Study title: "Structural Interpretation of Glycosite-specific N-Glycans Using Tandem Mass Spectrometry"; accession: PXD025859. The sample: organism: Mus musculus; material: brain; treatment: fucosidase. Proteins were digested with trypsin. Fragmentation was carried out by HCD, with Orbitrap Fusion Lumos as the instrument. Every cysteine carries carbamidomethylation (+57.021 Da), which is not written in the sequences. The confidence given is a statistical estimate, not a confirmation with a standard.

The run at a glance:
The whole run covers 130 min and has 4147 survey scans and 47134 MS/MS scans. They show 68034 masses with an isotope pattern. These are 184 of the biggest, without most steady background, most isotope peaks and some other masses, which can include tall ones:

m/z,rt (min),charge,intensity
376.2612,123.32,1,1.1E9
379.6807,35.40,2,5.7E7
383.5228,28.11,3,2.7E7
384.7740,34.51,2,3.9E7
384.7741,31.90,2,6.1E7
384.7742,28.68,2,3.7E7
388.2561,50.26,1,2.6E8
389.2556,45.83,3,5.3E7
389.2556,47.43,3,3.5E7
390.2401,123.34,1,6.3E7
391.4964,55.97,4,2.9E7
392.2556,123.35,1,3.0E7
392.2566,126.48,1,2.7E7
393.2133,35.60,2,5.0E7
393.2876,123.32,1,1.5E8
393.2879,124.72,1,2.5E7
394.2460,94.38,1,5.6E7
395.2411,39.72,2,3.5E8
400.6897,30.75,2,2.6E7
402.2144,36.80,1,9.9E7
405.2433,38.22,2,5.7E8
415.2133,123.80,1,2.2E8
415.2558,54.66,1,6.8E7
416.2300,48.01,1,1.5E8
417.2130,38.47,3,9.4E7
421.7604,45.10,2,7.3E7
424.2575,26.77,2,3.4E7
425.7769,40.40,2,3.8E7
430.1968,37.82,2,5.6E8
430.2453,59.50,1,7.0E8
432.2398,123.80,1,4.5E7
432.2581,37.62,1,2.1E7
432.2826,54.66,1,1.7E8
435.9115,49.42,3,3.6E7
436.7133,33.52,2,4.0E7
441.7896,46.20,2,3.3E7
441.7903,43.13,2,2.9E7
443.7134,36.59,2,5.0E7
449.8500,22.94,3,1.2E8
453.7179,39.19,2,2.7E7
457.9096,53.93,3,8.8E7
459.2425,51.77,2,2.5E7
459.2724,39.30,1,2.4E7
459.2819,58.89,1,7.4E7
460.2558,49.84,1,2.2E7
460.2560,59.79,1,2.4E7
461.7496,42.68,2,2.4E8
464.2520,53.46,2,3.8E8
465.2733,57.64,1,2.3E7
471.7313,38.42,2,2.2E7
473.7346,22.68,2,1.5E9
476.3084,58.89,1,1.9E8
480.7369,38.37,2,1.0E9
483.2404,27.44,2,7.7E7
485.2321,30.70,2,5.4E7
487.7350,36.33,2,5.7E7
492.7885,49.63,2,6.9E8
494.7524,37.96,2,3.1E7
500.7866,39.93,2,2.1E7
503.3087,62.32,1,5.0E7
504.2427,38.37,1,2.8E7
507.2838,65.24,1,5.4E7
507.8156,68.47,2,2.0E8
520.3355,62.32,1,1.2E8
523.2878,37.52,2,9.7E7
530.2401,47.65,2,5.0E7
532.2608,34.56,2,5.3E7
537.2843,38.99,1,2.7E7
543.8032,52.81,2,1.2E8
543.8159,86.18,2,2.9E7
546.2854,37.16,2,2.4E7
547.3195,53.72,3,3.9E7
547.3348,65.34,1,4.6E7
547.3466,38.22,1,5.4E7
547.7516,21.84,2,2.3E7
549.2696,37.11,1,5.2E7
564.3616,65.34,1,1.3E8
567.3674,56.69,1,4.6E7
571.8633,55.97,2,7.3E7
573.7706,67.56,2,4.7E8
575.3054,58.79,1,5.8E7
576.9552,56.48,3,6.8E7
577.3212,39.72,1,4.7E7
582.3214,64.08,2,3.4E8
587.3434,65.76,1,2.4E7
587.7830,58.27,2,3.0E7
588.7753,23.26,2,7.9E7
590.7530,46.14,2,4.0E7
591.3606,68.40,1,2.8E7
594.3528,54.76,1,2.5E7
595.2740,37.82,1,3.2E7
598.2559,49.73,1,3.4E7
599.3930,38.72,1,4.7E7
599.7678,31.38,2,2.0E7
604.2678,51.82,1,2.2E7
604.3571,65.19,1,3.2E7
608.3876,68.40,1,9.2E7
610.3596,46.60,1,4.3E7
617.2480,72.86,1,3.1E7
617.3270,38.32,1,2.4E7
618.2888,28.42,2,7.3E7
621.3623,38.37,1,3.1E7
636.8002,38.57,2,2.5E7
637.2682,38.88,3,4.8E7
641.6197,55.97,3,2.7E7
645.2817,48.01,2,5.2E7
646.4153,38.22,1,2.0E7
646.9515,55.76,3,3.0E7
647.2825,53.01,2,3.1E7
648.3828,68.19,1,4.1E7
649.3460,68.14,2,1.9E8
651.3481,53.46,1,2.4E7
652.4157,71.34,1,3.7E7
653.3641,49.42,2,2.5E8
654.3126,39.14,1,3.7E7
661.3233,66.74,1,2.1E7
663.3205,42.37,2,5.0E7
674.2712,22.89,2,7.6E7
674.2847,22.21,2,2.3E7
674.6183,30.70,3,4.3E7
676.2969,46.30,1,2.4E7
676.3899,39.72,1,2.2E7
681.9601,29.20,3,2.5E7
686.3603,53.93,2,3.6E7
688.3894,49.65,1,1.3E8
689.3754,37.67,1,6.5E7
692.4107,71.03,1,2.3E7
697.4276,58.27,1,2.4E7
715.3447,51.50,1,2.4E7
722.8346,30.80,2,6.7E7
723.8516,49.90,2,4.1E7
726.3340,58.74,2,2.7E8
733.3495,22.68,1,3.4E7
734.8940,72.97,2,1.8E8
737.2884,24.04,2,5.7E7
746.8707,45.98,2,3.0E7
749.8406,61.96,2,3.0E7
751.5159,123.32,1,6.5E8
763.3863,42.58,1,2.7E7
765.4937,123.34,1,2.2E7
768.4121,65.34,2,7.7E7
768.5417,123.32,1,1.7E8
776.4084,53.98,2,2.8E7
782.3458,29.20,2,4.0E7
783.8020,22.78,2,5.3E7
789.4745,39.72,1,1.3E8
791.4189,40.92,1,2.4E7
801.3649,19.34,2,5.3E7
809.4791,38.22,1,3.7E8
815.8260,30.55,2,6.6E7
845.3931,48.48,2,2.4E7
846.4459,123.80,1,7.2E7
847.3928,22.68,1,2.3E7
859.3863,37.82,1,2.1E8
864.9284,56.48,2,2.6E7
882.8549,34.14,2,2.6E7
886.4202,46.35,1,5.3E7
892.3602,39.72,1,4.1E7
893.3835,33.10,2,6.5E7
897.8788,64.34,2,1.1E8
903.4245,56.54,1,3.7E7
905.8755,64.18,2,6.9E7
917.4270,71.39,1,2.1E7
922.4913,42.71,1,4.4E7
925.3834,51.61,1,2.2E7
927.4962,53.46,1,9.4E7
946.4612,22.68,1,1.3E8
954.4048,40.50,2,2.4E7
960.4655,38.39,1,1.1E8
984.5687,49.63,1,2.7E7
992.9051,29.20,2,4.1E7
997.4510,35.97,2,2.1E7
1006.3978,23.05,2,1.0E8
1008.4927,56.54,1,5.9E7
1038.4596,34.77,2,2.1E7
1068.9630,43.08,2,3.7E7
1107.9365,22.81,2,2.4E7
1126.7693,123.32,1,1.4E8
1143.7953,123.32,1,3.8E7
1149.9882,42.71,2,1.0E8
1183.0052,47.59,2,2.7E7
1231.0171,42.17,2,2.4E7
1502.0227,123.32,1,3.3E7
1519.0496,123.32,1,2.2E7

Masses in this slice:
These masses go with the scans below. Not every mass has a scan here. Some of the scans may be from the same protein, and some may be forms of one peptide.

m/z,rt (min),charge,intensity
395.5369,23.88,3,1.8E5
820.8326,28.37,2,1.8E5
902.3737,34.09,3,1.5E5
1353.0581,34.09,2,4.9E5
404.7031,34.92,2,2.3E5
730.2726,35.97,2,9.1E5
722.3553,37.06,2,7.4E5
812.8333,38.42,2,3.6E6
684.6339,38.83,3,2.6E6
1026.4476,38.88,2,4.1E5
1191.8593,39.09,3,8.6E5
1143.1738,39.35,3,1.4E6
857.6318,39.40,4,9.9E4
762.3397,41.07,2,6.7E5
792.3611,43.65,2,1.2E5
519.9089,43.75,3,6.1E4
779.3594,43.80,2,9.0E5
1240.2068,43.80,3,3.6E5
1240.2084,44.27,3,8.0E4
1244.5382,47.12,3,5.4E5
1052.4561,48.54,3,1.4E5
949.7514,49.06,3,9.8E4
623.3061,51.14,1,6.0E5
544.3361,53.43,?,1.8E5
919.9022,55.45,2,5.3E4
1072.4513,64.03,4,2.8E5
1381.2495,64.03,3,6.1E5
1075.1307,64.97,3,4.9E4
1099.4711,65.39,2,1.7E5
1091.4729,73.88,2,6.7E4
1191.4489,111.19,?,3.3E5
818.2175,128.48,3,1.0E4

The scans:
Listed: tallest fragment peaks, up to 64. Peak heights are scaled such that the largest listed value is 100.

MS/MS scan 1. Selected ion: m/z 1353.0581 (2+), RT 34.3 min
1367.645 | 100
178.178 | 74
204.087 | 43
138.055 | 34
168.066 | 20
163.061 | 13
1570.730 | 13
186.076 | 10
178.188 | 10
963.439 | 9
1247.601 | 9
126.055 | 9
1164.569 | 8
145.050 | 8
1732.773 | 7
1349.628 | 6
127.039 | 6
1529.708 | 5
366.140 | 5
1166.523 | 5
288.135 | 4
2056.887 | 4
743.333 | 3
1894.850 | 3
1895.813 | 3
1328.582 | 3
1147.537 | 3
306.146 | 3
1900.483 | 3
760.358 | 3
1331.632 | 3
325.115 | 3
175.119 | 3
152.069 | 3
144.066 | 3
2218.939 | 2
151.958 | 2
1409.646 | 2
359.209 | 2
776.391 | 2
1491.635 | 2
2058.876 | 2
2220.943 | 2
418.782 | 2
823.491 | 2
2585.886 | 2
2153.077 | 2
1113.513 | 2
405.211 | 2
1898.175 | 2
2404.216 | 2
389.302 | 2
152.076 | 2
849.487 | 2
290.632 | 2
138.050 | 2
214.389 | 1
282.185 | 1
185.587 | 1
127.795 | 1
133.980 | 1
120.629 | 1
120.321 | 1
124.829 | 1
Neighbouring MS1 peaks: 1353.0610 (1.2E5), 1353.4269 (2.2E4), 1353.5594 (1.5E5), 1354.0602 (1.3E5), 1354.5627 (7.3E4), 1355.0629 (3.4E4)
Suggested sequence: FGTVPN[+1540.5285]GSTER
Assignment confidence: strong, 90%
Source protein: Glutamate receptor ionotropic, NMDA 2B (Grin2b, Q01097) (or a close relative)
Fragment annotation: [(1367.645, "Y1+"), (204.087, "oxonium HexNAc"), (138.055, "oxonium HexNAc fragment"), (168.066, "oxonium HexNAc-2H2O"), (1570.730, "Y2+"), (186.076, "oxonium HexNAc-H2O"), (1164.569, "Y0+"), (1732.773, "Y3+"), (366.140, "oxonium HexHexNAc"), (288.135, "b3-H2O+"), (2056.887, "Y5+"), (743.333, "b8-NH3+"), (1894.850, "Y4+"), (306.146, "b3+"), (760.358, "b8+"), (175.119, "y1+"), (144.066, "oxonium HexNAc fragment"), (405.211, "b4+")]

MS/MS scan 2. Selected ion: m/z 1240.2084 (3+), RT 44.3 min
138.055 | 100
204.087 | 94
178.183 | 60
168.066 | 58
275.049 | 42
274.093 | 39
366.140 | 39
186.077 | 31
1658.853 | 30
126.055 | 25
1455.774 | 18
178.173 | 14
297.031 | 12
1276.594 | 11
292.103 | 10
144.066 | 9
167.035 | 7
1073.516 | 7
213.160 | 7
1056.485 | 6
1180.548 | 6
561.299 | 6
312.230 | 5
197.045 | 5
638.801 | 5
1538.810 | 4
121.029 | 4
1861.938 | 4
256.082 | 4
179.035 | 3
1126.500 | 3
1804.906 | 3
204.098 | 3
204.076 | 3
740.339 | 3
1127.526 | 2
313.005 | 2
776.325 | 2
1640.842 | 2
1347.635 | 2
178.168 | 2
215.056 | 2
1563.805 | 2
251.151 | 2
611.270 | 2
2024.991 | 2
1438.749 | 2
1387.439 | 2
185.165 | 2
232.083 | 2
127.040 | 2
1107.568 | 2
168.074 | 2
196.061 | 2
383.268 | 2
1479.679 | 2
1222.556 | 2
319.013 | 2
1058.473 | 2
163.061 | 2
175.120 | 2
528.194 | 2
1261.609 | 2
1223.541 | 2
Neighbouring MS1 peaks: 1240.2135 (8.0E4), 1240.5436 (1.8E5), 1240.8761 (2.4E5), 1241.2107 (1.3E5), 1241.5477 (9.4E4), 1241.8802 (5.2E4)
Suggested sequence: VLVAPPSEEANTTK carrying about 2263 Da of N-glycan of unsettled composition
Assignment confidence: strong, 90%
Source protein: Excitatory amino acid transporter 2 (Slc1a2, P43006)
Fragment annotation: [(138.055, "oxonium HexNAc fragment"), (204.087, "oxonium HexNAc"), (168.066, "oxonium HexNAc-2H2O"), (274.093, "oxonium NeuAc-H2O"), (366.140, "oxonium HexHexNAc"), (186.077, "oxonium HexNAc-H2O"), (1658.853, "Y1+"), (1455.774, "Y0+"), (292.103, "oxonium NeuAc"), (144.066, "oxonium HexNAc fragment"), (1073.516, "y10+"), (213.160, "b2+"), (1056.485, "y10-NH3+"), (312.230, "b3+"), (1861.938, "Y2+"), (1804.906, "Y1+Fuc+"), (1127.526, "y11-NH3+"), (611.270, "int. PPSEEA"), (185.165, "a2+"), (1107.568, "b11+"), (383.268, "b4+"), (528.194, "oxonium Hex2HexNAc")]

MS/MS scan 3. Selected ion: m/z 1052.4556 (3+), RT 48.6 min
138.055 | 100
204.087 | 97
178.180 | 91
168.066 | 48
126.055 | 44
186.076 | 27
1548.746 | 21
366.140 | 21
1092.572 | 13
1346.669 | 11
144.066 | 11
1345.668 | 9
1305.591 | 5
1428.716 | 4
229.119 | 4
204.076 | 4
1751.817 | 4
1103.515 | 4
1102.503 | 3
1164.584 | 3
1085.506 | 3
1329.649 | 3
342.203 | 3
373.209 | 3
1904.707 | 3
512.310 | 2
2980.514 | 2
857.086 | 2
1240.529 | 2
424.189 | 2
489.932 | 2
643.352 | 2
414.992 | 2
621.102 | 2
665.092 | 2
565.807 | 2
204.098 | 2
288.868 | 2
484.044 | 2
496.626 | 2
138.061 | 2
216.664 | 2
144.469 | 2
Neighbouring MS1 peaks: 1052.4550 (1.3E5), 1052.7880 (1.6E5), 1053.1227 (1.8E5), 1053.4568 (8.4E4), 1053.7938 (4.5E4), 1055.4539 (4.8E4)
Suggested sequence: VELVAMNETDPK plus an N-glycan near 1810 Da; its composition is open
Assignment confidence: strong, 90%
Source protein: Glutamate receptor ionotropic, NMDA 2B (Grin2b, Q01097)
Fragment annotation: [(138.055, "oxonium HexNAc fragment"), (204.087, "oxonium HexNAc"), (168.066, "oxonium HexNAc-2H2O"), (186.076, "oxonium HexNAc-H2O"), (1548.746, "Y1+"), (366.140, "oxonium HexHexNAc"), (1346.669, "Y0+ 13C"), (144.066, "oxonium HexNAc fragment"), (1345.668, "Y0+"), (229.119, "b2+"), (1751.817, "Y2+"), (1103.515, "b10+ 13C"), (1102.503, "b10+"), (342.203, "b3+"), (512.310, "b5+"), (643.352, "b6+")]

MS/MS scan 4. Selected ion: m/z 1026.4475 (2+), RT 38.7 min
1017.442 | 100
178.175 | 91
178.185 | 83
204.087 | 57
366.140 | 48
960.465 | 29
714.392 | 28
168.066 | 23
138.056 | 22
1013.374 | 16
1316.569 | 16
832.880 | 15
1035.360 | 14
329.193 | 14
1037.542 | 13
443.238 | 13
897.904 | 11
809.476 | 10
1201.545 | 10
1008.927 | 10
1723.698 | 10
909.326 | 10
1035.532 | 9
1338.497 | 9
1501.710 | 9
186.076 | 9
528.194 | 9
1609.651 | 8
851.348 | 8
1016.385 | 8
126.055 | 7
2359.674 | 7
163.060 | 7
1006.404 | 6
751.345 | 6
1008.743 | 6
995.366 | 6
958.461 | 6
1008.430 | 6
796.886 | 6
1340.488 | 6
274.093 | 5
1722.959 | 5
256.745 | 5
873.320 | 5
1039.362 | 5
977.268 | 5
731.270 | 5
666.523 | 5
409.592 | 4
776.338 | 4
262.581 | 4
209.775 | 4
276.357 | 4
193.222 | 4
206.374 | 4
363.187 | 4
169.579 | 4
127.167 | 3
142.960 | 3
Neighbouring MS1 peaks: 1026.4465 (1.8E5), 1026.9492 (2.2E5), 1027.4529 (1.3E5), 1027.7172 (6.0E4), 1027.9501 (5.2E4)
Suggested sequence: EEEYGKDNEEDTGLNPGR
Assignment confidence: strong, 90%
Source protein: Receptor-type tyrosine-protein phosphatase zeta (Ptprz1, B9EKR1)
Fragment annotation: [(1017.442, "parent-H2O++"), (714.392, "y7+"), (1316.569, "y12+"), (832.880, "y15++"), (329.193, "y3+"), (443.238, "y4+"), (1201.545, "y11+"), (1723.698, "b15+"), (1338.497, "b11+"), (1501.710, "y14+"), (1609.651, "b14+"), (851.348, "b7+"), (751.345, "y14++"), (958.461, "y9+")]

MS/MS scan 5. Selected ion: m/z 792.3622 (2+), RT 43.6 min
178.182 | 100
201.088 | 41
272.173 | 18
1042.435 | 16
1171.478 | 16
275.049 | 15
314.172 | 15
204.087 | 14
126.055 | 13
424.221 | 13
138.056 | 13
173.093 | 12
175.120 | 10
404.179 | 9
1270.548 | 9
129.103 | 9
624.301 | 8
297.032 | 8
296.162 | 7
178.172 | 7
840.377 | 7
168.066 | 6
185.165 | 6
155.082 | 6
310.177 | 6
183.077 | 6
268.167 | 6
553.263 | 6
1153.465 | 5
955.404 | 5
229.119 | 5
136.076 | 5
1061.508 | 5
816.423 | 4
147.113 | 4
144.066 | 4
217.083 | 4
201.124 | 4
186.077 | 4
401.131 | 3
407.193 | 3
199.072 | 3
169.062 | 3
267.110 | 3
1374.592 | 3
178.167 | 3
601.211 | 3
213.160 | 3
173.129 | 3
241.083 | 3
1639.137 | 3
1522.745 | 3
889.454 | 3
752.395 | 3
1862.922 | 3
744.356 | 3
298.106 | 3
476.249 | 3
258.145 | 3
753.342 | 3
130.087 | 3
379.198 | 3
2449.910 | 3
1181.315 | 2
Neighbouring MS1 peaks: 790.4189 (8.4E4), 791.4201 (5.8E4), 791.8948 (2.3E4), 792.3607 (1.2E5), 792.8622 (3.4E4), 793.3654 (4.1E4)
Suggested sequence: EAIVESDSEAENYK
Assignment confidence: very strong, 99%
Source protein: Intermembrane lipid transfer protein VPS13A (Vps13a, Q5H8C4)
Fragment annotation: [(201.088, "b2+"), (1042.435, "y9+"), (1171.478, "y10+"), (314.172, "b3+"), (424.221, "y3+"), (173.093, "a2+"), (1270.548, "y11+"), (129.103, "y1-H2O+"), (624.301, "y5+"), (296.162, "b3-H2O+"), (840.377, "y7+"), (310.177, "y2+"), (183.077, "b2-H2O+"), (553.263, "y4+"), (1153.465, "y10-H2O+"), (955.404, "y8+"), (136.076, "imm Y"), (147.113, "y1+"), (407.193, "y3-NH3+"), (753.342, "y6+"), (130.087, "y1-NH3+")]

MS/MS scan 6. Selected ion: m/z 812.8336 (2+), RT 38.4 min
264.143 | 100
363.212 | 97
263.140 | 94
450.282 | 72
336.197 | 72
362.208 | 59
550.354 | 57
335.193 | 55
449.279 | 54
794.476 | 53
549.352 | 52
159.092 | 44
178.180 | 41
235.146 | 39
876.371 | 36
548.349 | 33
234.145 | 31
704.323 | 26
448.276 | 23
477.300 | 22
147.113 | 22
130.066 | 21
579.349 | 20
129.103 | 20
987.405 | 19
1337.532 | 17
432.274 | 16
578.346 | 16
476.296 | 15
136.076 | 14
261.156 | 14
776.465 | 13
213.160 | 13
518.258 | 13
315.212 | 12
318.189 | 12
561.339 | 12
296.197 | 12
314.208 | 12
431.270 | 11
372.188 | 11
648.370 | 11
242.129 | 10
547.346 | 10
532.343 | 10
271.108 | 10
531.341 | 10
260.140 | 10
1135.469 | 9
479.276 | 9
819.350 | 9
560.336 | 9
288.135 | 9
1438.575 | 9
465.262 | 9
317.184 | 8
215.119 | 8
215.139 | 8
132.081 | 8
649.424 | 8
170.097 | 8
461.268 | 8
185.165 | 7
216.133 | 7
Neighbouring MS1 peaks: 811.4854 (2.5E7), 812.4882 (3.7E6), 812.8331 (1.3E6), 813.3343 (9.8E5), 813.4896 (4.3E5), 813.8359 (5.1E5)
Suggested sequence: WTSDMQGDGEEQNK
Assignment confidence: very strong, 99%
Source protein: 14-3-3 protein epsilon (Ywhae, P62259)
Fragment annotation: [(159.092, "imm W"), (876.371, "y8+"), (704.323, "y6+"), (147.113, "y1+"), (129.103, "y1-H2O+"), (987.405, "y9-NH3+"), (1337.532, "y12+"), (261.156, "y2+"), (518.258, "y4+"), (372.188, "y3-NH3+"), (260.140, "a2+"), (1135.469, "y10+"), (819.350, "y7+"), (288.135, "b2+"), (1438.575, "y13+")]

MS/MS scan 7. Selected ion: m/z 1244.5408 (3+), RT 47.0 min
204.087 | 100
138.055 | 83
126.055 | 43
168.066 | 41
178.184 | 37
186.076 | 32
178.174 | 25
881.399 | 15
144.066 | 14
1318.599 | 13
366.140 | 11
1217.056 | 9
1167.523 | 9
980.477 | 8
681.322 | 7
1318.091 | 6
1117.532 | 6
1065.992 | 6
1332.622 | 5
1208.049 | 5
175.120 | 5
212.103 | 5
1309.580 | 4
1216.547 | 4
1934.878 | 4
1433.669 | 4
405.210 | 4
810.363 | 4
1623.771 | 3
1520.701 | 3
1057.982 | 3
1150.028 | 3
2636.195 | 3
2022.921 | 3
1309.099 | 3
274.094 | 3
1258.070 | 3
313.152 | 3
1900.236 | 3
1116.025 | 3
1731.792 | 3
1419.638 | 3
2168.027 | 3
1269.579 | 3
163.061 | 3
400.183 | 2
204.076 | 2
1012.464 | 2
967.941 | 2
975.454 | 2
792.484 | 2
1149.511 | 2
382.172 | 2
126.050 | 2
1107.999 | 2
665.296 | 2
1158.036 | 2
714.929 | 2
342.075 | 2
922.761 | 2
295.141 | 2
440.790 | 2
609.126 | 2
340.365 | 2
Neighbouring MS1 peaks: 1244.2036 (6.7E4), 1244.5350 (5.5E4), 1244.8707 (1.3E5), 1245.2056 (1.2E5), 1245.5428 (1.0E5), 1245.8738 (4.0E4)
Suggested sequence: SDVPNTSPNSTSQHVAEFETER with an N-glycan of about 1299 Da, composition not settled, taking the precursor as the M+1 isotope peak
Assignment confidence: strong, 90%
Source protein: Receptor-type tyrosine-protein phosphatase zeta (Ptprz1, B9EKR1)
Fragment annotation: [(204.087, "oxonium HexNAc"), (138.055, "oxonium HexNAc fragment"), (168.066, "oxonium HexNAc-2H2O"), (186.076, "oxonium HexNAc-H2O"), (881.399, "y7+"), (144.066, "oxonium HexNAc fragment"), (1318.599, "Y1++ 13C"), (366.140, "oxonium HexHexNAc"), (1217.056, "Y0++ 13C"), (980.477, "y8+"), (681.322, "y5+"), (1318.091, "Y1++"), (1117.532, "y9+"), (1065.992, "y19++"), (1332.622, "y11+"), (175.120, "y1+"), (212.103, "int. PN"), (1216.547, "Y0++"), (1433.669, "y12+"), (405.210, "y3+"), (810.363, "y6+"), (1520.701, "y13+"), (313.152, "int. PNT"), (1731.792, "y15+"), (1419.638, "Y2++"), (400.183, "int. PNTS"), (295.141, "int. PNT-H2O")]

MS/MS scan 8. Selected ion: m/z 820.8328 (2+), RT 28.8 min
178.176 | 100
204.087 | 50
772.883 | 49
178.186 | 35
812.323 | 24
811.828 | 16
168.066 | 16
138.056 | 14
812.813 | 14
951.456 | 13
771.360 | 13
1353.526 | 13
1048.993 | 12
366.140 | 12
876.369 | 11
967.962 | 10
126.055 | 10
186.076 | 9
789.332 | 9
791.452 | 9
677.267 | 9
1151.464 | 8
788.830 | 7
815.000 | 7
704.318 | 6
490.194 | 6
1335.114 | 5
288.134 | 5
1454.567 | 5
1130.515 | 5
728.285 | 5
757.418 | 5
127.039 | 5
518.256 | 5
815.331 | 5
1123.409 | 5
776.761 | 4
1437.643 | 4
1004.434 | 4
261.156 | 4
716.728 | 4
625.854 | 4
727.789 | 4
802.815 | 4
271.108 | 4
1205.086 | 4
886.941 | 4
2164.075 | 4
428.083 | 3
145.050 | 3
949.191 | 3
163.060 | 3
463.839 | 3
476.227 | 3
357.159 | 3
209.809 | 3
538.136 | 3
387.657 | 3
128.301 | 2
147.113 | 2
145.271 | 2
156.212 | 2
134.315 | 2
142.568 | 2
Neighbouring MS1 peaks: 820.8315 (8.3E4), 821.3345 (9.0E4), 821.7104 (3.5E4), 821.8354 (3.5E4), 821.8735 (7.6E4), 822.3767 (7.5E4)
Against scan 6, this peptide measures about 16.00 Da heavier. The peaks in common include that scan's b2+, y1+, y2+, y4+, y6+ and y8+. Shifted by that mass: that scan's y10+ to 1151.464, y12+ to 1353.526, y13+ to 1454.567.
Suggested sequence: WTSDM[+15.9949]QGDGEEQNK
Assignment confidence: very strong, 99%
Source protein: 14-3-3 protein epsilon (Ywhae, P62259)
Fragment annotation: [(812.323, "parent-NH3++"), (811.828, "parent-H2O++"), (1353.526, "y12+"), (876.369, "y8+"), (789.332, "parent-CH4SO++ 13C"), (677.267, "y12++"), (1151.464, "y10+"), (788.830, "parent-CH4SO++"), (704.318, "y6+"), (490.194, "b4+"), (288.134, "b2+"), (1454.567, "y13+"), (728.285, "y13++ 13C"), (518.256, "y4+"), (1123.409, "b10+"), (1004.434, "y9+"), (261.156, "y2+"), (727.789, "y13++"), (357.159, "b3-H2O+"), (147.113, "y1+")]

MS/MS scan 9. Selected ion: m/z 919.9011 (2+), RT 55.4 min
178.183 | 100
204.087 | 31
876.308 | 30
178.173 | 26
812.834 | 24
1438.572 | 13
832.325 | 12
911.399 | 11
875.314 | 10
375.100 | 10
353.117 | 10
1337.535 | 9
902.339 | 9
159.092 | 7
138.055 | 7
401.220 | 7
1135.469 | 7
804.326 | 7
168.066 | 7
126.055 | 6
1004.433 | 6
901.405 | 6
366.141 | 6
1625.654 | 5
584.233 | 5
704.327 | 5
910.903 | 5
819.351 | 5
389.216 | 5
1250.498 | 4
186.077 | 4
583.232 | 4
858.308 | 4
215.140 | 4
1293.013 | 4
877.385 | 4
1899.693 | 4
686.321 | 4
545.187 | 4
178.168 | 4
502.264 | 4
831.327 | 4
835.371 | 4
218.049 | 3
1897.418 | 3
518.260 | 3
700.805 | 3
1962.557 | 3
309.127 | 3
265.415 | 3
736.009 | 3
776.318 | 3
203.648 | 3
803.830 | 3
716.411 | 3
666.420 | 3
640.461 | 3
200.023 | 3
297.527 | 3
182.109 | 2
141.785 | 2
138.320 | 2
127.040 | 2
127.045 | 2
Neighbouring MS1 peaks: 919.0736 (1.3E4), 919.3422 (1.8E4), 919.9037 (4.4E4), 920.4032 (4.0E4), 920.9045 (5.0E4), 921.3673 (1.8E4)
Compared with scan 6, the neutral mass is about 214.13 Da heavier. Recurring here: that scan's y4+, y7+, y12+ and y13+. Shifted by that mass: that scan's b2+ to 502.264 (b4+ here).
Suggested sequence: TLWTSDMQGDGEEQNK
Assignment confidence: very strong, 99%
Source protein: 14-3-3 protein epsilon (Ywhae, P62259)
Fragment annotation: [(812.834, "y14++"), (1438.572, "y13+"), (1337.535, "y12+"), (159.092, "imm W"), (401.220, "b3+"), (1135.469, "b10+"), (804.326, "y14-NH3++"), (1004.433, "y9+"), (704.327, "b6+"), (910.903, "parent-H2O++"), (819.351, "y7+"), (389.216, "y3+"), (1250.498, "y11+"), (215.140, "b2+"), (686.321, "b6-H2O+"), (502.264, "b4+"), (835.371, "b7+"), (518.260, "y4+"), (803.830, "y14-H2O++")]

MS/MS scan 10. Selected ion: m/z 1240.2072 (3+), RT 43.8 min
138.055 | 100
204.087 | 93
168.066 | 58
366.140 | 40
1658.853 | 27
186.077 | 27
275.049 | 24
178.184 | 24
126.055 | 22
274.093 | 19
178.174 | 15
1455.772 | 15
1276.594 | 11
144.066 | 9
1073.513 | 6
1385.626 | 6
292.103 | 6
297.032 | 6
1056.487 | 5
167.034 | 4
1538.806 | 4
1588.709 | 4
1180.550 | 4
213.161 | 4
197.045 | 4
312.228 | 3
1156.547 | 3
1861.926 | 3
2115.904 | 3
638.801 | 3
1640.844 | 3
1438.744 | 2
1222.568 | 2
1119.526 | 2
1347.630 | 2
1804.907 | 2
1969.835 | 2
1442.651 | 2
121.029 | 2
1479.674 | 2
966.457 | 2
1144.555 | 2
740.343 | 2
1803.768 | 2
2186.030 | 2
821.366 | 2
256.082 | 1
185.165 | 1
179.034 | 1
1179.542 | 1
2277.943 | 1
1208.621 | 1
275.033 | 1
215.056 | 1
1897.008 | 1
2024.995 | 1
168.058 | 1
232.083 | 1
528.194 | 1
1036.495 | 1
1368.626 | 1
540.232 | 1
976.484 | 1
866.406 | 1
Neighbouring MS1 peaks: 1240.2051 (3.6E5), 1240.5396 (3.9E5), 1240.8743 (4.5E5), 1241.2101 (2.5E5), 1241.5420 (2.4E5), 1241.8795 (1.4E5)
Suggested sequence: VLVAPPSEEAN[+2262.8143]TTK
Assignment confidence: strong, 90%
Source protein: Excitatory amino acid transporter 2 (Slc1a2, P43006)
Fragment annotation: [(138.055, "oxonium HexNAc fragment"), (204.087, "oxonium HexNAc"), (168.066, "oxonium HexNAc-2H2O"), (366.140, "oxonium HexHexNAc"), (1658.853, "Y1+"), (186.077, "oxonium HexNAc-H2O"), (274.093, "oxonium NeuAc-H2O"), (1455.772, "Y0+"), (144.066, "oxonium HexNAc fragment"), (1073.513, "y10+"), (292.103, "oxonium NeuAc"), (1056.487, "y10-NH3+"), (213.161, "b2+"), (312.228, "b3+"), (1861.926, "Y2+"), (1804.907, "Y1+Fuc+"), (1144.555, "y11+"), (2186.030, "Y4+"), (185.165, "a2+"), (1208.621, "b12+"), (528.194, "oxonium Hex2HexNAc"), (540.232, "int. PPSEE")]

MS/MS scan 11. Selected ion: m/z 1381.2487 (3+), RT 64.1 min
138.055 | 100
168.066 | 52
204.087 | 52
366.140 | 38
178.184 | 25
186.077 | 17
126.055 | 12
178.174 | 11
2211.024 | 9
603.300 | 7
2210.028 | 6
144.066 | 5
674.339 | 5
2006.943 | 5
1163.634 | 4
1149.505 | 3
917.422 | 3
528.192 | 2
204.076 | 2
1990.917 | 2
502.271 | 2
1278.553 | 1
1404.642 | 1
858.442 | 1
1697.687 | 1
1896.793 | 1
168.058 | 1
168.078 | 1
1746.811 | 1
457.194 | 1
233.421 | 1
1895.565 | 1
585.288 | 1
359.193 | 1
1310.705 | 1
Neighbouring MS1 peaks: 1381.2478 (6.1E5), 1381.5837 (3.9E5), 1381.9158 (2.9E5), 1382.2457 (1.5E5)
Suggested sequence: AVISMLNETMNEAPEETK carrying about 2134 Da of N-glycan of unsettled composition, taking the precursor as the M+1 isotope peak
Assignment confidence: strong, 90%
Source protein: Excitatory amino acid transporter 2 (Slc1a2, P43006)
Fragment annotation: [(138.055, "oxonium HexNAc fragment"), (168.066, "oxonium HexNAc-2H2O"), (204.087, "oxonium HexNAc"), (366.140, "oxonium HexHexNAc"), (186.077, "oxonium HexNAc-H2O"), (2211.024, "Y1+ 13C"), (603.300, "y5+"), (2210.028, "Y1+"), (144.066, "oxonium HexNAc fragment"), (674.339, "y6+"), (2006.943, "Y0+"), (1149.505, "y10+"), (917.422, "y8+"), (528.192, "oxonium Hex2HexNAc"), (502.271, "b5+"), (1278.553, "y11+"), (1404.642, "b13+"), (858.442, "b8+"), (457.194, "int. PEET"), (585.288, "y5-H2O+"), (359.193, "y3-H2O+")]

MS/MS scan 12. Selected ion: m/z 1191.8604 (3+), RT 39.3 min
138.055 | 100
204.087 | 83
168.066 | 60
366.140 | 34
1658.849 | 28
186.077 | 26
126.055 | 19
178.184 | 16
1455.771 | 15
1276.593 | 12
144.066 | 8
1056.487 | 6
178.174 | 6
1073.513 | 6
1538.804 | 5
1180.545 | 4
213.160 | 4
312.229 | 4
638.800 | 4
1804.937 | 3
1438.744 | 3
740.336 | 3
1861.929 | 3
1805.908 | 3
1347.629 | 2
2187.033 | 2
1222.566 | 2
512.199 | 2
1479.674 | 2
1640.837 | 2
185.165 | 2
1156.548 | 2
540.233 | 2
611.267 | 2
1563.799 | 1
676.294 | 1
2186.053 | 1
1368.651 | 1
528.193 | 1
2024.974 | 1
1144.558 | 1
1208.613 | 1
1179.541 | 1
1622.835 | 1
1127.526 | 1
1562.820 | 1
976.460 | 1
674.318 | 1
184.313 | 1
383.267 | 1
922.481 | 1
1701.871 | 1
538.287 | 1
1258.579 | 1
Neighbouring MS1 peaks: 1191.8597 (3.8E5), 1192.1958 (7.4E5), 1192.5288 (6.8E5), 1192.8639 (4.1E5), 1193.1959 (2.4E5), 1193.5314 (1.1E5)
Suggested sequence: VLVAPPSEEANTTK, glycosylated (about 2118 Da of glycan, composition uncertain)
Assignment confidence: strong, 90%
Source protein: Excitatory amino acid transporter 2 (Slc1a2, P43006)
Fragment annotation: [(138.055, "oxonium HexNAc fragment"), (204.087, "oxonium HexNAc"), (168.066, "oxonium HexNAc-2H2O"), (366.140, "oxonium HexHexNAc"), (1658.849, "Y1+"), (186.077, "oxonium HexNAc-H2O"), (1455.771, "Y0+"), (144.066, "oxonium HexNAc fragment"), (1056.487, "y10-NH3+"), (1073.513, "y10+"), (213.160, "b2+"), (312.229, "b3+"), (1861.929, "Y2+"), (512.199, "oxonium HexHexNAcFuc"), (185.165, "a2+"), (540.233, "int. PPSEE"), (611.267, "int. PPSEEA"), (2186.053, "Y4+"), (528.193, "oxonium Hex2HexNAc"), (1144.558, "y11+"), (1208.613, "b12+"), (1127.526, "y11-NH3+"), (976.460, "y9+"), (383.267, "b4+"), (922.481, "b9+")]

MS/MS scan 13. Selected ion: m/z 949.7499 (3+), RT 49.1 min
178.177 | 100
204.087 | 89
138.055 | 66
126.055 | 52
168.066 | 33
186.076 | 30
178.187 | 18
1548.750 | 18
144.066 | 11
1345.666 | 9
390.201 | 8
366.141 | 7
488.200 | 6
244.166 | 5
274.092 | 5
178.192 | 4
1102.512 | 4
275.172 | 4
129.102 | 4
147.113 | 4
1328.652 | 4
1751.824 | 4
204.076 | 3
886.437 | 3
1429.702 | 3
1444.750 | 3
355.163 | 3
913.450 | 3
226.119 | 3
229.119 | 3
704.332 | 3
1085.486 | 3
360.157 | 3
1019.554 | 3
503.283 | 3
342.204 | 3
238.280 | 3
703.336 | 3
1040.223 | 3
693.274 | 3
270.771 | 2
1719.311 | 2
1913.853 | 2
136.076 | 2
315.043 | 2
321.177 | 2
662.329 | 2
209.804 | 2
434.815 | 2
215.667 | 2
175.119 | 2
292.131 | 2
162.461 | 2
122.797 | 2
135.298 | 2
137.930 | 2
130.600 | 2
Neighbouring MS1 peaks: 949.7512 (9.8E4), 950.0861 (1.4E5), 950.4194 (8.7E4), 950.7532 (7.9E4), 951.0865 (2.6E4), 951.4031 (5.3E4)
Suggested sequence: VELVAMN[+1501.5553]ETDPK
Assignment confidence: strong, 90%
Source protein: Glutamate receptor ionotropic, NMDA 2B (Grin2b, Q01097)
Fragment annotation: [(204.087, "oxonium HexNAc"), (138.055, "oxonium HexNAc fragment"), (168.066, "oxonium HexNAc-2H2O"), (186.076, "oxonium HexNAc-H2O"), (1548.750, "Y1+"), (144.066, "oxonium HexNAc fragment"), (1345.666, "Y0+"), (366.141, "oxonium HexHexNAc"), (244.166, "y2+"), (1102.512, "b10+"), (129.102, "y1-H2O+"), (147.113, "y1+"), (1751.824, "Y2+"), (886.437, "b8+"), (229.119, "b2+"), (1085.486, "b10-NH3+"), (342.204, "b3+")]

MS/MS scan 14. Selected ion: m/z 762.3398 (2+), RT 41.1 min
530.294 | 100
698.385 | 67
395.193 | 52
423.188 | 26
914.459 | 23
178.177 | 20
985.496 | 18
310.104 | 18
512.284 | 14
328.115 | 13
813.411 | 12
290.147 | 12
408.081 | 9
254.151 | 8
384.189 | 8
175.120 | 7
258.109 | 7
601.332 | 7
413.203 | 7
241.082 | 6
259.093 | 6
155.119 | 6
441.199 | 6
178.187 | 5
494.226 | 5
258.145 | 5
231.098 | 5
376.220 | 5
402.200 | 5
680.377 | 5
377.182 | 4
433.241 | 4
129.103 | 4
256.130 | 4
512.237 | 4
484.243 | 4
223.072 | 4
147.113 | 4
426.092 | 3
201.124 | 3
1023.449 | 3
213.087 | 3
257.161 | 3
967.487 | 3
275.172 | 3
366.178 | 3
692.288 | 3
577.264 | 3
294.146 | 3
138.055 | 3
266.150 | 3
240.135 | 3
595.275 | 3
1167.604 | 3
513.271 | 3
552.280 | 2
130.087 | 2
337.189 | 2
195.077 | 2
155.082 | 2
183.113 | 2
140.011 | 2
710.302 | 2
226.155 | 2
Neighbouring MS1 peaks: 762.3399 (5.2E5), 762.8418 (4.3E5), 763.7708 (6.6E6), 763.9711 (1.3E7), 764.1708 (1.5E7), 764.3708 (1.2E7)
Suggested sequence: EES[+79.9663]LATDPAPGTQK
Assignment confidence: very strong, 99%
Source protein: Isoform 7 of PALM2-AKAP2 fusion protein (Pakap, O54931-7)
Fragment annotation: [(530.294, "y5+"), (698.385, "y7+"), (914.459, "y9+"), (985.496, "y10+"), (512.284, "y5-H2O+"), (328.115, "b3-H3PO4+"), (813.411, "y8+"), (408.081, "b3-H2O+"), (384.189, "int. PGTQ"), (601.332, "y6+"), (241.082, "b2-H2O+"), (259.093, "b2+"), (441.199, "b4-H3PO4+"), (258.145, "y2-NH3+"), (231.098, "a2+"), (376.220, "y3+"), (680.377, "y7-H2O+"), (433.241, "y4+"), (129.103, "y1-H2O+"), (256.130, "int. PGT"), (512.237, "b5-H3PO4+"), (484.243, "y10-H2O++"), (147.113, "y1+"), (426.092, "b3+"), (213.087, "int. DP"), (257.161, "y2-H2O+"), (967.487, "y10-H2O+"), (275.172, "y2+"), (266.150, "int. PAP"), (1167.604, "y12-H3PO4+"), (513.271, "y5-NH3+"), (552.280, "int. PAPGTQ"), (130.087, "y1-NH3+"), (155.082, "int. PG")]

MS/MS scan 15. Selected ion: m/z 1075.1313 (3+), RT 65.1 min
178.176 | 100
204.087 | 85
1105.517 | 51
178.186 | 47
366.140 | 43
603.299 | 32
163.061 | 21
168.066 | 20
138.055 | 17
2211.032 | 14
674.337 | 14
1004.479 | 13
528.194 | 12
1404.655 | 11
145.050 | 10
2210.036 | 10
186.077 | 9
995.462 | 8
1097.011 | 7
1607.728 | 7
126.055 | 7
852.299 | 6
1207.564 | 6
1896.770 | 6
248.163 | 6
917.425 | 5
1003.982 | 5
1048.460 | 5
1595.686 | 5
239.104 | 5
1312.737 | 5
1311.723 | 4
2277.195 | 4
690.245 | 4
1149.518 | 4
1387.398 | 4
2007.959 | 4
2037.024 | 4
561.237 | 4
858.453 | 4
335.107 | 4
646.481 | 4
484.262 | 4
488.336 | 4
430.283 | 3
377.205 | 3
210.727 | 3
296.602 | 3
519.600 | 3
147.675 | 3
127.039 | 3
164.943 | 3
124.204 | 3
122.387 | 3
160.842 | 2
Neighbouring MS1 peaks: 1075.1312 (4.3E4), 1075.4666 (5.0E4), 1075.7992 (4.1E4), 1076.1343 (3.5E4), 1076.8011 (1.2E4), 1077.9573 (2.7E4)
Suggested sequence: AVISMLN[+1216.4229]ETMNEAPEETK
Assignment confidence: strong, 90%
Source protein: Excitatory amino acid transporter 2 (Slc1a2, P43006)
Fragment annotation: [(204.087, "oxonium HexNAc"), (1105.517, "Y1++"), (366.140, "oxonium HexHexNAc"), (603.299, "y5+"), (168.066, "oxonium HexNAc-2H2O"), (138.055, "oxonium HexNAc fragment"), (2211.032, "Y1+ 13C"), (674.337, "y6+"), (1004.479, "Y0++ 13C"), (528.194, "oxonium Hex2HexNAc"), (1404.655, "b13+"), (2210.036, "Y1+"), (186.077, "oxonium HexNAc-H2O"), (248.163, "y2+"), (917.425, "y8+"), (1003.982, "Y0++"), (1048.460, "y9+"), (1149.518, "y10+"), (858.453, "b8+"), (484.262, "b5-H2O+"), (377.205, "y3+")]

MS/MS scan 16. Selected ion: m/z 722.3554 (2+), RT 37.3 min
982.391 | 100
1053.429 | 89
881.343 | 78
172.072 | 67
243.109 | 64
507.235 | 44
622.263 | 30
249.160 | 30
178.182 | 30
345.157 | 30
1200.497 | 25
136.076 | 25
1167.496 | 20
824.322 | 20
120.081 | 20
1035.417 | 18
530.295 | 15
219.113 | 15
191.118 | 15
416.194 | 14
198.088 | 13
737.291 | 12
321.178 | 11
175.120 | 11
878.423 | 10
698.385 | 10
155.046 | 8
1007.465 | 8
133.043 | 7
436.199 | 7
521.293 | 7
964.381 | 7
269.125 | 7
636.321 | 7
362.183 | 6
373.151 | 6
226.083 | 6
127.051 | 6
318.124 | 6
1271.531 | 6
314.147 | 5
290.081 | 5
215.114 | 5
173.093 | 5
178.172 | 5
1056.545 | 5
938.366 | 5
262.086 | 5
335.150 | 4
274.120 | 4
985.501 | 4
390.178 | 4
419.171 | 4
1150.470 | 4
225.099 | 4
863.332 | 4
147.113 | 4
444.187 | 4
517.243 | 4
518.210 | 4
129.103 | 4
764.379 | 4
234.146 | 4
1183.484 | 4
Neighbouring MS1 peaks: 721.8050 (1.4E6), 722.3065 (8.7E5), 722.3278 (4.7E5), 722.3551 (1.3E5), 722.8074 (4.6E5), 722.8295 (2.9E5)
Against scan 14, the neutral mass is about 79.97 Da lighter. Recurring here: scan 14's y1+, y5+, y7+ and y10+.
Suggested sequence: EESLATDPAPGTQK
Assignment confidence: strong, 90%
Source protein: Isoform 7 of PALM2-AKAP2 fusion protein (Pakap, O54931-7)
Fragment annotation: [(530.295, "y5+"), (698.385, "y7+"), (318.124, "a3+"), (985.501, "y10+"), (147.113, "y1+"), (129.103, "y1-H2O+")]
Probable co-eluting peptide: GNAFATGSDDATCR (2+), giving b2+ 172.072, y1+ 175.120, b3+ 243.109, y2+ 335.150, b4+ 390.178, y3+ 436.199, y4+ 507.235, y5+ 622.263, y6+ 737.291, y7+ 824.322, y8+ 881.343, y9+ 982.391, y10+ 1053.429, y11+ 1200.497, y12+ 1271.531

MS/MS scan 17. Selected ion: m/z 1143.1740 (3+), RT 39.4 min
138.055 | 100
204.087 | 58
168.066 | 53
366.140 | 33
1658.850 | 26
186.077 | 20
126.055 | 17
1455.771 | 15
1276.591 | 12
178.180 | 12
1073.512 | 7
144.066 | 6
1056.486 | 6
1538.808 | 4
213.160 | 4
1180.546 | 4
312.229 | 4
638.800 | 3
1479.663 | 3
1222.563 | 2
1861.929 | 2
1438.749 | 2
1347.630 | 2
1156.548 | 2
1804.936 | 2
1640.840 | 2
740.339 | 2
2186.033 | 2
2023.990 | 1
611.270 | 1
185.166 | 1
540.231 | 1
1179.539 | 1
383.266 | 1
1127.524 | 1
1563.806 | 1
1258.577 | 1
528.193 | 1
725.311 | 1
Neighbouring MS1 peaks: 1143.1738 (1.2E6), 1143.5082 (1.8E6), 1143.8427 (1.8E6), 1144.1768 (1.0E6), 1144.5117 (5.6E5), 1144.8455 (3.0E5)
Suggested sequence: VLVAPPSEEANTTK carrying about 1972 Da of N-glycan of unsettled composition
Assignment confidence: strong, 90%
Source protein: Excitatory amino acid transporter 2 (Slc1a2, P43006)
Fragment annotation: [(138.055, "oxonium HexNAc fragment"), (204.087, "oxonium HexNAc"), (168.066, "oxonium HexNAc-2H2O"), (366.140, "oxonium HexHexNAc"), (1658.850, "Y1+"), (186.077, "oxonium HexNAc-H2O"), (1455.771, "Y0+"), (1073.512, "y10+"), (144.066, "oxonium HexNAc fragment"), (1056.486, "y10-NH3+"), (213.160, "b2+"), (312.229, "b3+"), (1861.929, "Y2+"), (1804.936, "Y1+Fuc+"), (2186.033, "Y4+"), (2023.990, "Y3+"), (611.270, "int. PPSEEA"), (185.166, "a2+"), (540.231, "int. PPSEE"), (383.266, "b4+"), (1127.524, "y11-NH3+"), (528.193, "oxonium Hex2HexNAc")]

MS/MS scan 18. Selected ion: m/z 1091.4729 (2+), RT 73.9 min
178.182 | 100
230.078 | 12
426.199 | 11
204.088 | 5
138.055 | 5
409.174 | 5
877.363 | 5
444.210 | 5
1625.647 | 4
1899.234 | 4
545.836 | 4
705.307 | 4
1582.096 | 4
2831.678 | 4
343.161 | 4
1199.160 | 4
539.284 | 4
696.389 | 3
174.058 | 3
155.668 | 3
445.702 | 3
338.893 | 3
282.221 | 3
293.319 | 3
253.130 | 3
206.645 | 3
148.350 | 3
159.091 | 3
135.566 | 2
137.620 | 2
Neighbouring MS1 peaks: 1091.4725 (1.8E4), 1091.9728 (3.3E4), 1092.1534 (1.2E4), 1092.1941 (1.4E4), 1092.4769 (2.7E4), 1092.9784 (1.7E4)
Suggested sequence: DNLTLWTSDMQGDGEEQN[+0.9840]K
Assignment confidence: weak, 60%
Alternatives: DNLTLWTSDMQGDGEEQ[+0.9840]NK, very weak, 30%
Source protein: 14-3-3 protein epsilon (Ywhae, P62259)
Fragment annotation, taking the likeliest candidate: [(230.078, "b2+"), (426.199, "b4-H2O+"), (877.363, "y8+"), (444.210, "b4+"), (1625.647, "y14+"), (705.307, "y6+"), (343.161, "b3+"), (539.284, "b5-H2O+"), (159.091, "imm W")]

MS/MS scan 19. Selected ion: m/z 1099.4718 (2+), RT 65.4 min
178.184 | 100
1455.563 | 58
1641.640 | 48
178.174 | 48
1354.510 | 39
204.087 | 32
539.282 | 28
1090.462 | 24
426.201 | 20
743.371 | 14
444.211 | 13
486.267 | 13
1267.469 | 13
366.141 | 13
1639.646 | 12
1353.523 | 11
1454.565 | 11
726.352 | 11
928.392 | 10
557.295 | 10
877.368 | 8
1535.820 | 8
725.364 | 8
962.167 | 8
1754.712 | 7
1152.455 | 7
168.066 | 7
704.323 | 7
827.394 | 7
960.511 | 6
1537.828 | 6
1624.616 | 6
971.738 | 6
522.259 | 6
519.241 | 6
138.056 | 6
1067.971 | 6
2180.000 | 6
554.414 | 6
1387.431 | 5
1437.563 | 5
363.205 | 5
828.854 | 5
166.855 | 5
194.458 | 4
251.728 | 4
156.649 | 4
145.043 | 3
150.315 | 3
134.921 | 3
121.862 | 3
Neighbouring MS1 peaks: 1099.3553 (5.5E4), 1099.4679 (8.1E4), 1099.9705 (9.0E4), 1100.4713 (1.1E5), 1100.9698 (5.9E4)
Suggested sequence: DNLTLWTSDM[+15.9949]QGDGEEQN[+0.9840]K
Assignment confidence: moderate, 65%
Alternatives: DNLTLWTSDM[+15.9949]QGDGEEQ[+0.9840]NK, very weak, 25%
Source protein: 14-3-3 protein epsilon (Ywhae, P62259)
Fragment annotation, taking the likeliest candidate: [(1455.563, "y13+"), (1641.640, "y14+"), (1354.510, "y12+"), (539.282, "b5-H2O+"), (1090.462, "parent-H2O++"), (426.201, "b4-H2O+"), (743.371, "b6+"), (444.211, "b4+"), (1267.469, "y11+"), (726.352, "b6-NH3+"), (928.392, "y16++"), (557.295, "b5+"), (877.368, "y8+"), (725.364, "b6-H2O+"), (1754.712, "y15+"), (1152.455, "y10+"), (827.394, "b7-NH3+"), (1624.616, "y14-NH3+"), (519.241, "y4+"), (1437.563, "y13-H2O+")]

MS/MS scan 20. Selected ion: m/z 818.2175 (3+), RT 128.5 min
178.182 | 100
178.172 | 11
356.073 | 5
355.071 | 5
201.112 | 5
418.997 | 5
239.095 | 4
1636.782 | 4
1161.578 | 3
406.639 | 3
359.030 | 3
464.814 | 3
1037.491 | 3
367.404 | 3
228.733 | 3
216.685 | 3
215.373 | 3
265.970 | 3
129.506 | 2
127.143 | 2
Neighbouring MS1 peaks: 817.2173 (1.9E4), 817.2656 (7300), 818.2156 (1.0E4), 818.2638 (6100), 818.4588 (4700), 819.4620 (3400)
Suggested sequence: no peptide assigned

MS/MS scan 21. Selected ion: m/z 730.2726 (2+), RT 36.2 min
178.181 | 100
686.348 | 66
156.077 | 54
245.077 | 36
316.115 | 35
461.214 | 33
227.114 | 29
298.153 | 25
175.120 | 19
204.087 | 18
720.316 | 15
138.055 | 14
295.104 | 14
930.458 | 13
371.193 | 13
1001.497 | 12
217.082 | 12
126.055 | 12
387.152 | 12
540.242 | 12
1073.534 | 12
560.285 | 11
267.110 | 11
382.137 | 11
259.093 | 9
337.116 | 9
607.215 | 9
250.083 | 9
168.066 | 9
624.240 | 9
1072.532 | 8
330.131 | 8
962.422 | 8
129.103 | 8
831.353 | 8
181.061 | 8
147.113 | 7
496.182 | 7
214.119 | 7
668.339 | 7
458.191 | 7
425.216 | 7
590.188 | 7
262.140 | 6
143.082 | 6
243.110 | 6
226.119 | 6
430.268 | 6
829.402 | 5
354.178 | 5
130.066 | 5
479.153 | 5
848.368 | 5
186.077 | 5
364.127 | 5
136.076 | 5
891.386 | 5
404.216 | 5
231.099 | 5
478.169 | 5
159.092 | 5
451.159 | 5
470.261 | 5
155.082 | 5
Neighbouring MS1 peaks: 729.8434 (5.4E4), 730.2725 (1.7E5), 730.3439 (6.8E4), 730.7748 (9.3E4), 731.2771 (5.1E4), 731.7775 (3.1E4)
Suggested sequence: ESNS[+79.9663]NQCVYAAH
Assignment confidence: strong, 95%
Source protein: Excitatory amino acid transporter 2 (Slc1a2, P43006)
Fragment annotation: [(156.077, "y1+"), (461.214, "y4+"), (227.114, "y2+"), (298.153, "y3+"), (720.316, "y6+"), (217.082, "b2+"), (560.285, "y5+"), (962.422, "y8+"), (831.353, "y7-NH3+"), (848.368, "y7+"), (136.076, "imm Y")]

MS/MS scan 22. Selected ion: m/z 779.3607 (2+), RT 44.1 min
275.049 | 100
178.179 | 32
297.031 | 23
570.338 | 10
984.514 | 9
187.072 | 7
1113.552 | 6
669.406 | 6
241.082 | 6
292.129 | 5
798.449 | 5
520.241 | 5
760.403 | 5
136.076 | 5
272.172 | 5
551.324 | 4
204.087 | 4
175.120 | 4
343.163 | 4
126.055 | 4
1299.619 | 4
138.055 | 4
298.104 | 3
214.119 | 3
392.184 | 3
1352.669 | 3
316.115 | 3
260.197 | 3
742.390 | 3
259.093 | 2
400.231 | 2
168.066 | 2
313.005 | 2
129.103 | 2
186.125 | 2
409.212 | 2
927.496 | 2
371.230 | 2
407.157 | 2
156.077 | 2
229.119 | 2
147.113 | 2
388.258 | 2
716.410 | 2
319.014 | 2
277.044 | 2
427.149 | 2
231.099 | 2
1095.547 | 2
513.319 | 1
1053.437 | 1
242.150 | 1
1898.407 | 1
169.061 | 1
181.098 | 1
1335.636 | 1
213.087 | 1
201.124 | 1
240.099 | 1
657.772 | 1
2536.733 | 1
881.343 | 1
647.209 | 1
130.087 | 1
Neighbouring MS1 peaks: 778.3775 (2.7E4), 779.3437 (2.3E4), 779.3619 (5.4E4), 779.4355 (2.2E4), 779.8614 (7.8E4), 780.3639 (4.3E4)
Suggested sequence: EEGEEGEEVGLQPR
Assignment confidence: very strong, 99%
Source protein: Capping protein-inhibiting regulator of actin dynamics (Cracd, Q5PR69)
Fragment annotation: [(570.338, "y5+"), (984.514, "y9+"), (1113.552, "y10+"), (669.406, "y6+"), (241.082, "b2-H2O+"), (798.449, "y7+"), (272.172, "y2+"), (175.120, "y1+"), (1299.619, "y12+"), (298.104, "b3-H2O+"), (316.115, "b3+"), (259.093, "b2+"), (400.231, "y3+"), (927.496, "y8+"), (427.149, "b4-H2O+"), (231.099, "a2+"), (1095.547, "y10-H2O+"), (513.319, "y4+")]

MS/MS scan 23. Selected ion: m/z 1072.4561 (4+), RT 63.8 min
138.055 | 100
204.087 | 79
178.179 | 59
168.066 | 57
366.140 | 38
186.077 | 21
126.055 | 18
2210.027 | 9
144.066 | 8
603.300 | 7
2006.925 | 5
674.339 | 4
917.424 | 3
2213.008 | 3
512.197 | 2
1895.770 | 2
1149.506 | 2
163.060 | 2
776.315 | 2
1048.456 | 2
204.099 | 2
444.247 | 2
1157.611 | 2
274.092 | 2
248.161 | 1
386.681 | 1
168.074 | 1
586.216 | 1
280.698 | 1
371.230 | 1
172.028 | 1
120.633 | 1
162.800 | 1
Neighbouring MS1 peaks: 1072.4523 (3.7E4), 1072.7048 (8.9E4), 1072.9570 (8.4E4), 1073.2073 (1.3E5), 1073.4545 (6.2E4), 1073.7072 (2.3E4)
Suggested sequence: AVISMLNETMNEAPEETK with an N-glycan of about 2280 Da, composition not settled
Assignment confidence: strong, 90%
Source protein: Excitatory amino acid transporter 2 (Slc1a2, P43006)
Fragment annotation: [(138.055, "oxonium HexNAc fragment"), (204.087, "oxonium HexNAc"), (168.066, "oxonium HexNAc-2H2O"), (366.140, "oxonium HexHexNAc"), (186.077, "oxonium HexNAc-H2O"), (2210.027, "Y1+"), (144.066, "oxonium HexNAc fragment"), (603.300, "y5+"), (2006.925, "Y0+"), (674.339, "y6+"), (917.424, "y8+"), (512.197, "oxonium HexHexNAcFuc"), (1149.506, "y10+"), (1048.456, "y9+"), (248.161, "y2+"), (371.230, "b4+")]

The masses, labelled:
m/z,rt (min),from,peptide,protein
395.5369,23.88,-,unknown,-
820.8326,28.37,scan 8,WTSDM[+15.9949]QGDGEEQNK,Ywhae
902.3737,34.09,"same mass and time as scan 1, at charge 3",FGTVPN[+1540.5285]GSTER,Grin2b (or a close relative)
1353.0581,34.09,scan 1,FGTVPN[+1540.5285]GSTER,Grin2b (or a close relative)
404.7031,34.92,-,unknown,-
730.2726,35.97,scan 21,ESNS[+79.9663]NQCVYAAH,Slc1a2
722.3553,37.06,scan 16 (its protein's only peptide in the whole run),EESLATDPAPGTQK,Pakap (rests on one peptide)
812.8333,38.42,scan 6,WTSDMQGDGEEQNK,Ywhae
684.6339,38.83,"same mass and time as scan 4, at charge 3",EEEYGKDNEEDTGLNPGR,Ptprz1
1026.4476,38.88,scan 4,EEEYGKDNEEDTGLNPGR,Ptprz1
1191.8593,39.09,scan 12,"VLVAPPSEEANTTK with an N-glycan of about 2118 Da, composition not settled",Slc1a2
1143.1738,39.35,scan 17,"VLVAPPSEEANTTK with an N-glycan of about 1972 Da, composition not settled",Slc1a2
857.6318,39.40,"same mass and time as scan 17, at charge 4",VLVAPPSEEANTTK carrying about 1972 Da of N-glycan of unsettled composition,Slc1a2
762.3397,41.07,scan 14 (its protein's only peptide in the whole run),EES[+79.9663]LATDPAPGTQK,Pakap (rests on one peptide)
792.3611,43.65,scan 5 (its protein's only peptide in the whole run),EAIVESDSEAENYK,Vps13a (rests on one peptide)
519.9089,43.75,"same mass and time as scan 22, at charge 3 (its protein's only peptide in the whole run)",EEGEEGEEVGLQPR,Cracd (rests on one peptide)
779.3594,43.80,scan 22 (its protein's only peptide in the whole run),EEGEEGEEVGLQPR,Cracd (rests on one peptide)
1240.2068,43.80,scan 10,VLVAPPSEEAN[+2262.8143]TTK,Slc1a2
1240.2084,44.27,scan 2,"VLVAPPSEEANTTK with an N-glycan of about 2263 Da, composition not settled",Slc1a2
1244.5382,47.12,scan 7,"SDVPNTSPNSTSQHVAEFETER, glycosylated (about 1299 Da of glycan, composition uncertain), taking the precursor as the M+1 isotope peak",Ptprz1
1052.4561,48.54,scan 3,"VELVAMNETDPK, glycosylated (about 1810 Da of glycan, composition uncertain)",Grin2b
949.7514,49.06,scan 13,VELVAMN[+1501.5553]ETDPK,Grin2b
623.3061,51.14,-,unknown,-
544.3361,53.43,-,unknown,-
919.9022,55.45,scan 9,TLWTSDMQGDGEEQNK,Ywhae
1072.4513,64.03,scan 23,AVISMLNETMNEAPEETK carrying about 2280 Da of N-glycan of unsettled composition,Slc1a2
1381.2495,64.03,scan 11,"AVISMLNETMNEAPEETK plus an N-glycan near 2134 Da; its composition is open, taking the precursor as the M+1 isotope peak",Slc1a2
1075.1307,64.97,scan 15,AVISMLN[+1216.4229]ETMNEAPEETK,Slc1a2
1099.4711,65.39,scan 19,DNLTLWTSDM[+15.9949]QGDGEEQN[+0.9840]K (site uncertain),Ywhae
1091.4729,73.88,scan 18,DNLTLWTSDMQGDGEEQN[+0.9840]K (site uncertain),Ywhae
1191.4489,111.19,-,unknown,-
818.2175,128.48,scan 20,unknown,-

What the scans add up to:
- Scans 1, 3 and 13: 2 peptides of Glutamate receptor ionotropic, NMDA 2B (Grin2b, Q01097). These scans cover residues 68-79 and 683-693 of its 1482 residues. 1 of the peptides could also come from a close relative.
- Scans 2, 10, 11, 12, 15, 17, 21 and 23: 3 peptides of Excitatory amino acid transporter 2 (Slc1a2, P43006). These scans cover residues 195-226 and 529-540 of its 572 residues.
- Scans 4 and 7: 2 peptides of Receptor-type tyrosine-protein phosphatase zeta (Ptprz1, B9EKR1). These scans cover residues 430-447 and 493-514 of its 2312 residues.
- Scans 6, 8, 9, 18 and 19: 3 peptides of 14-3-3 protein epsilon (Ywhae, P62259). These scans cover residues 226-244 of its 255 residues.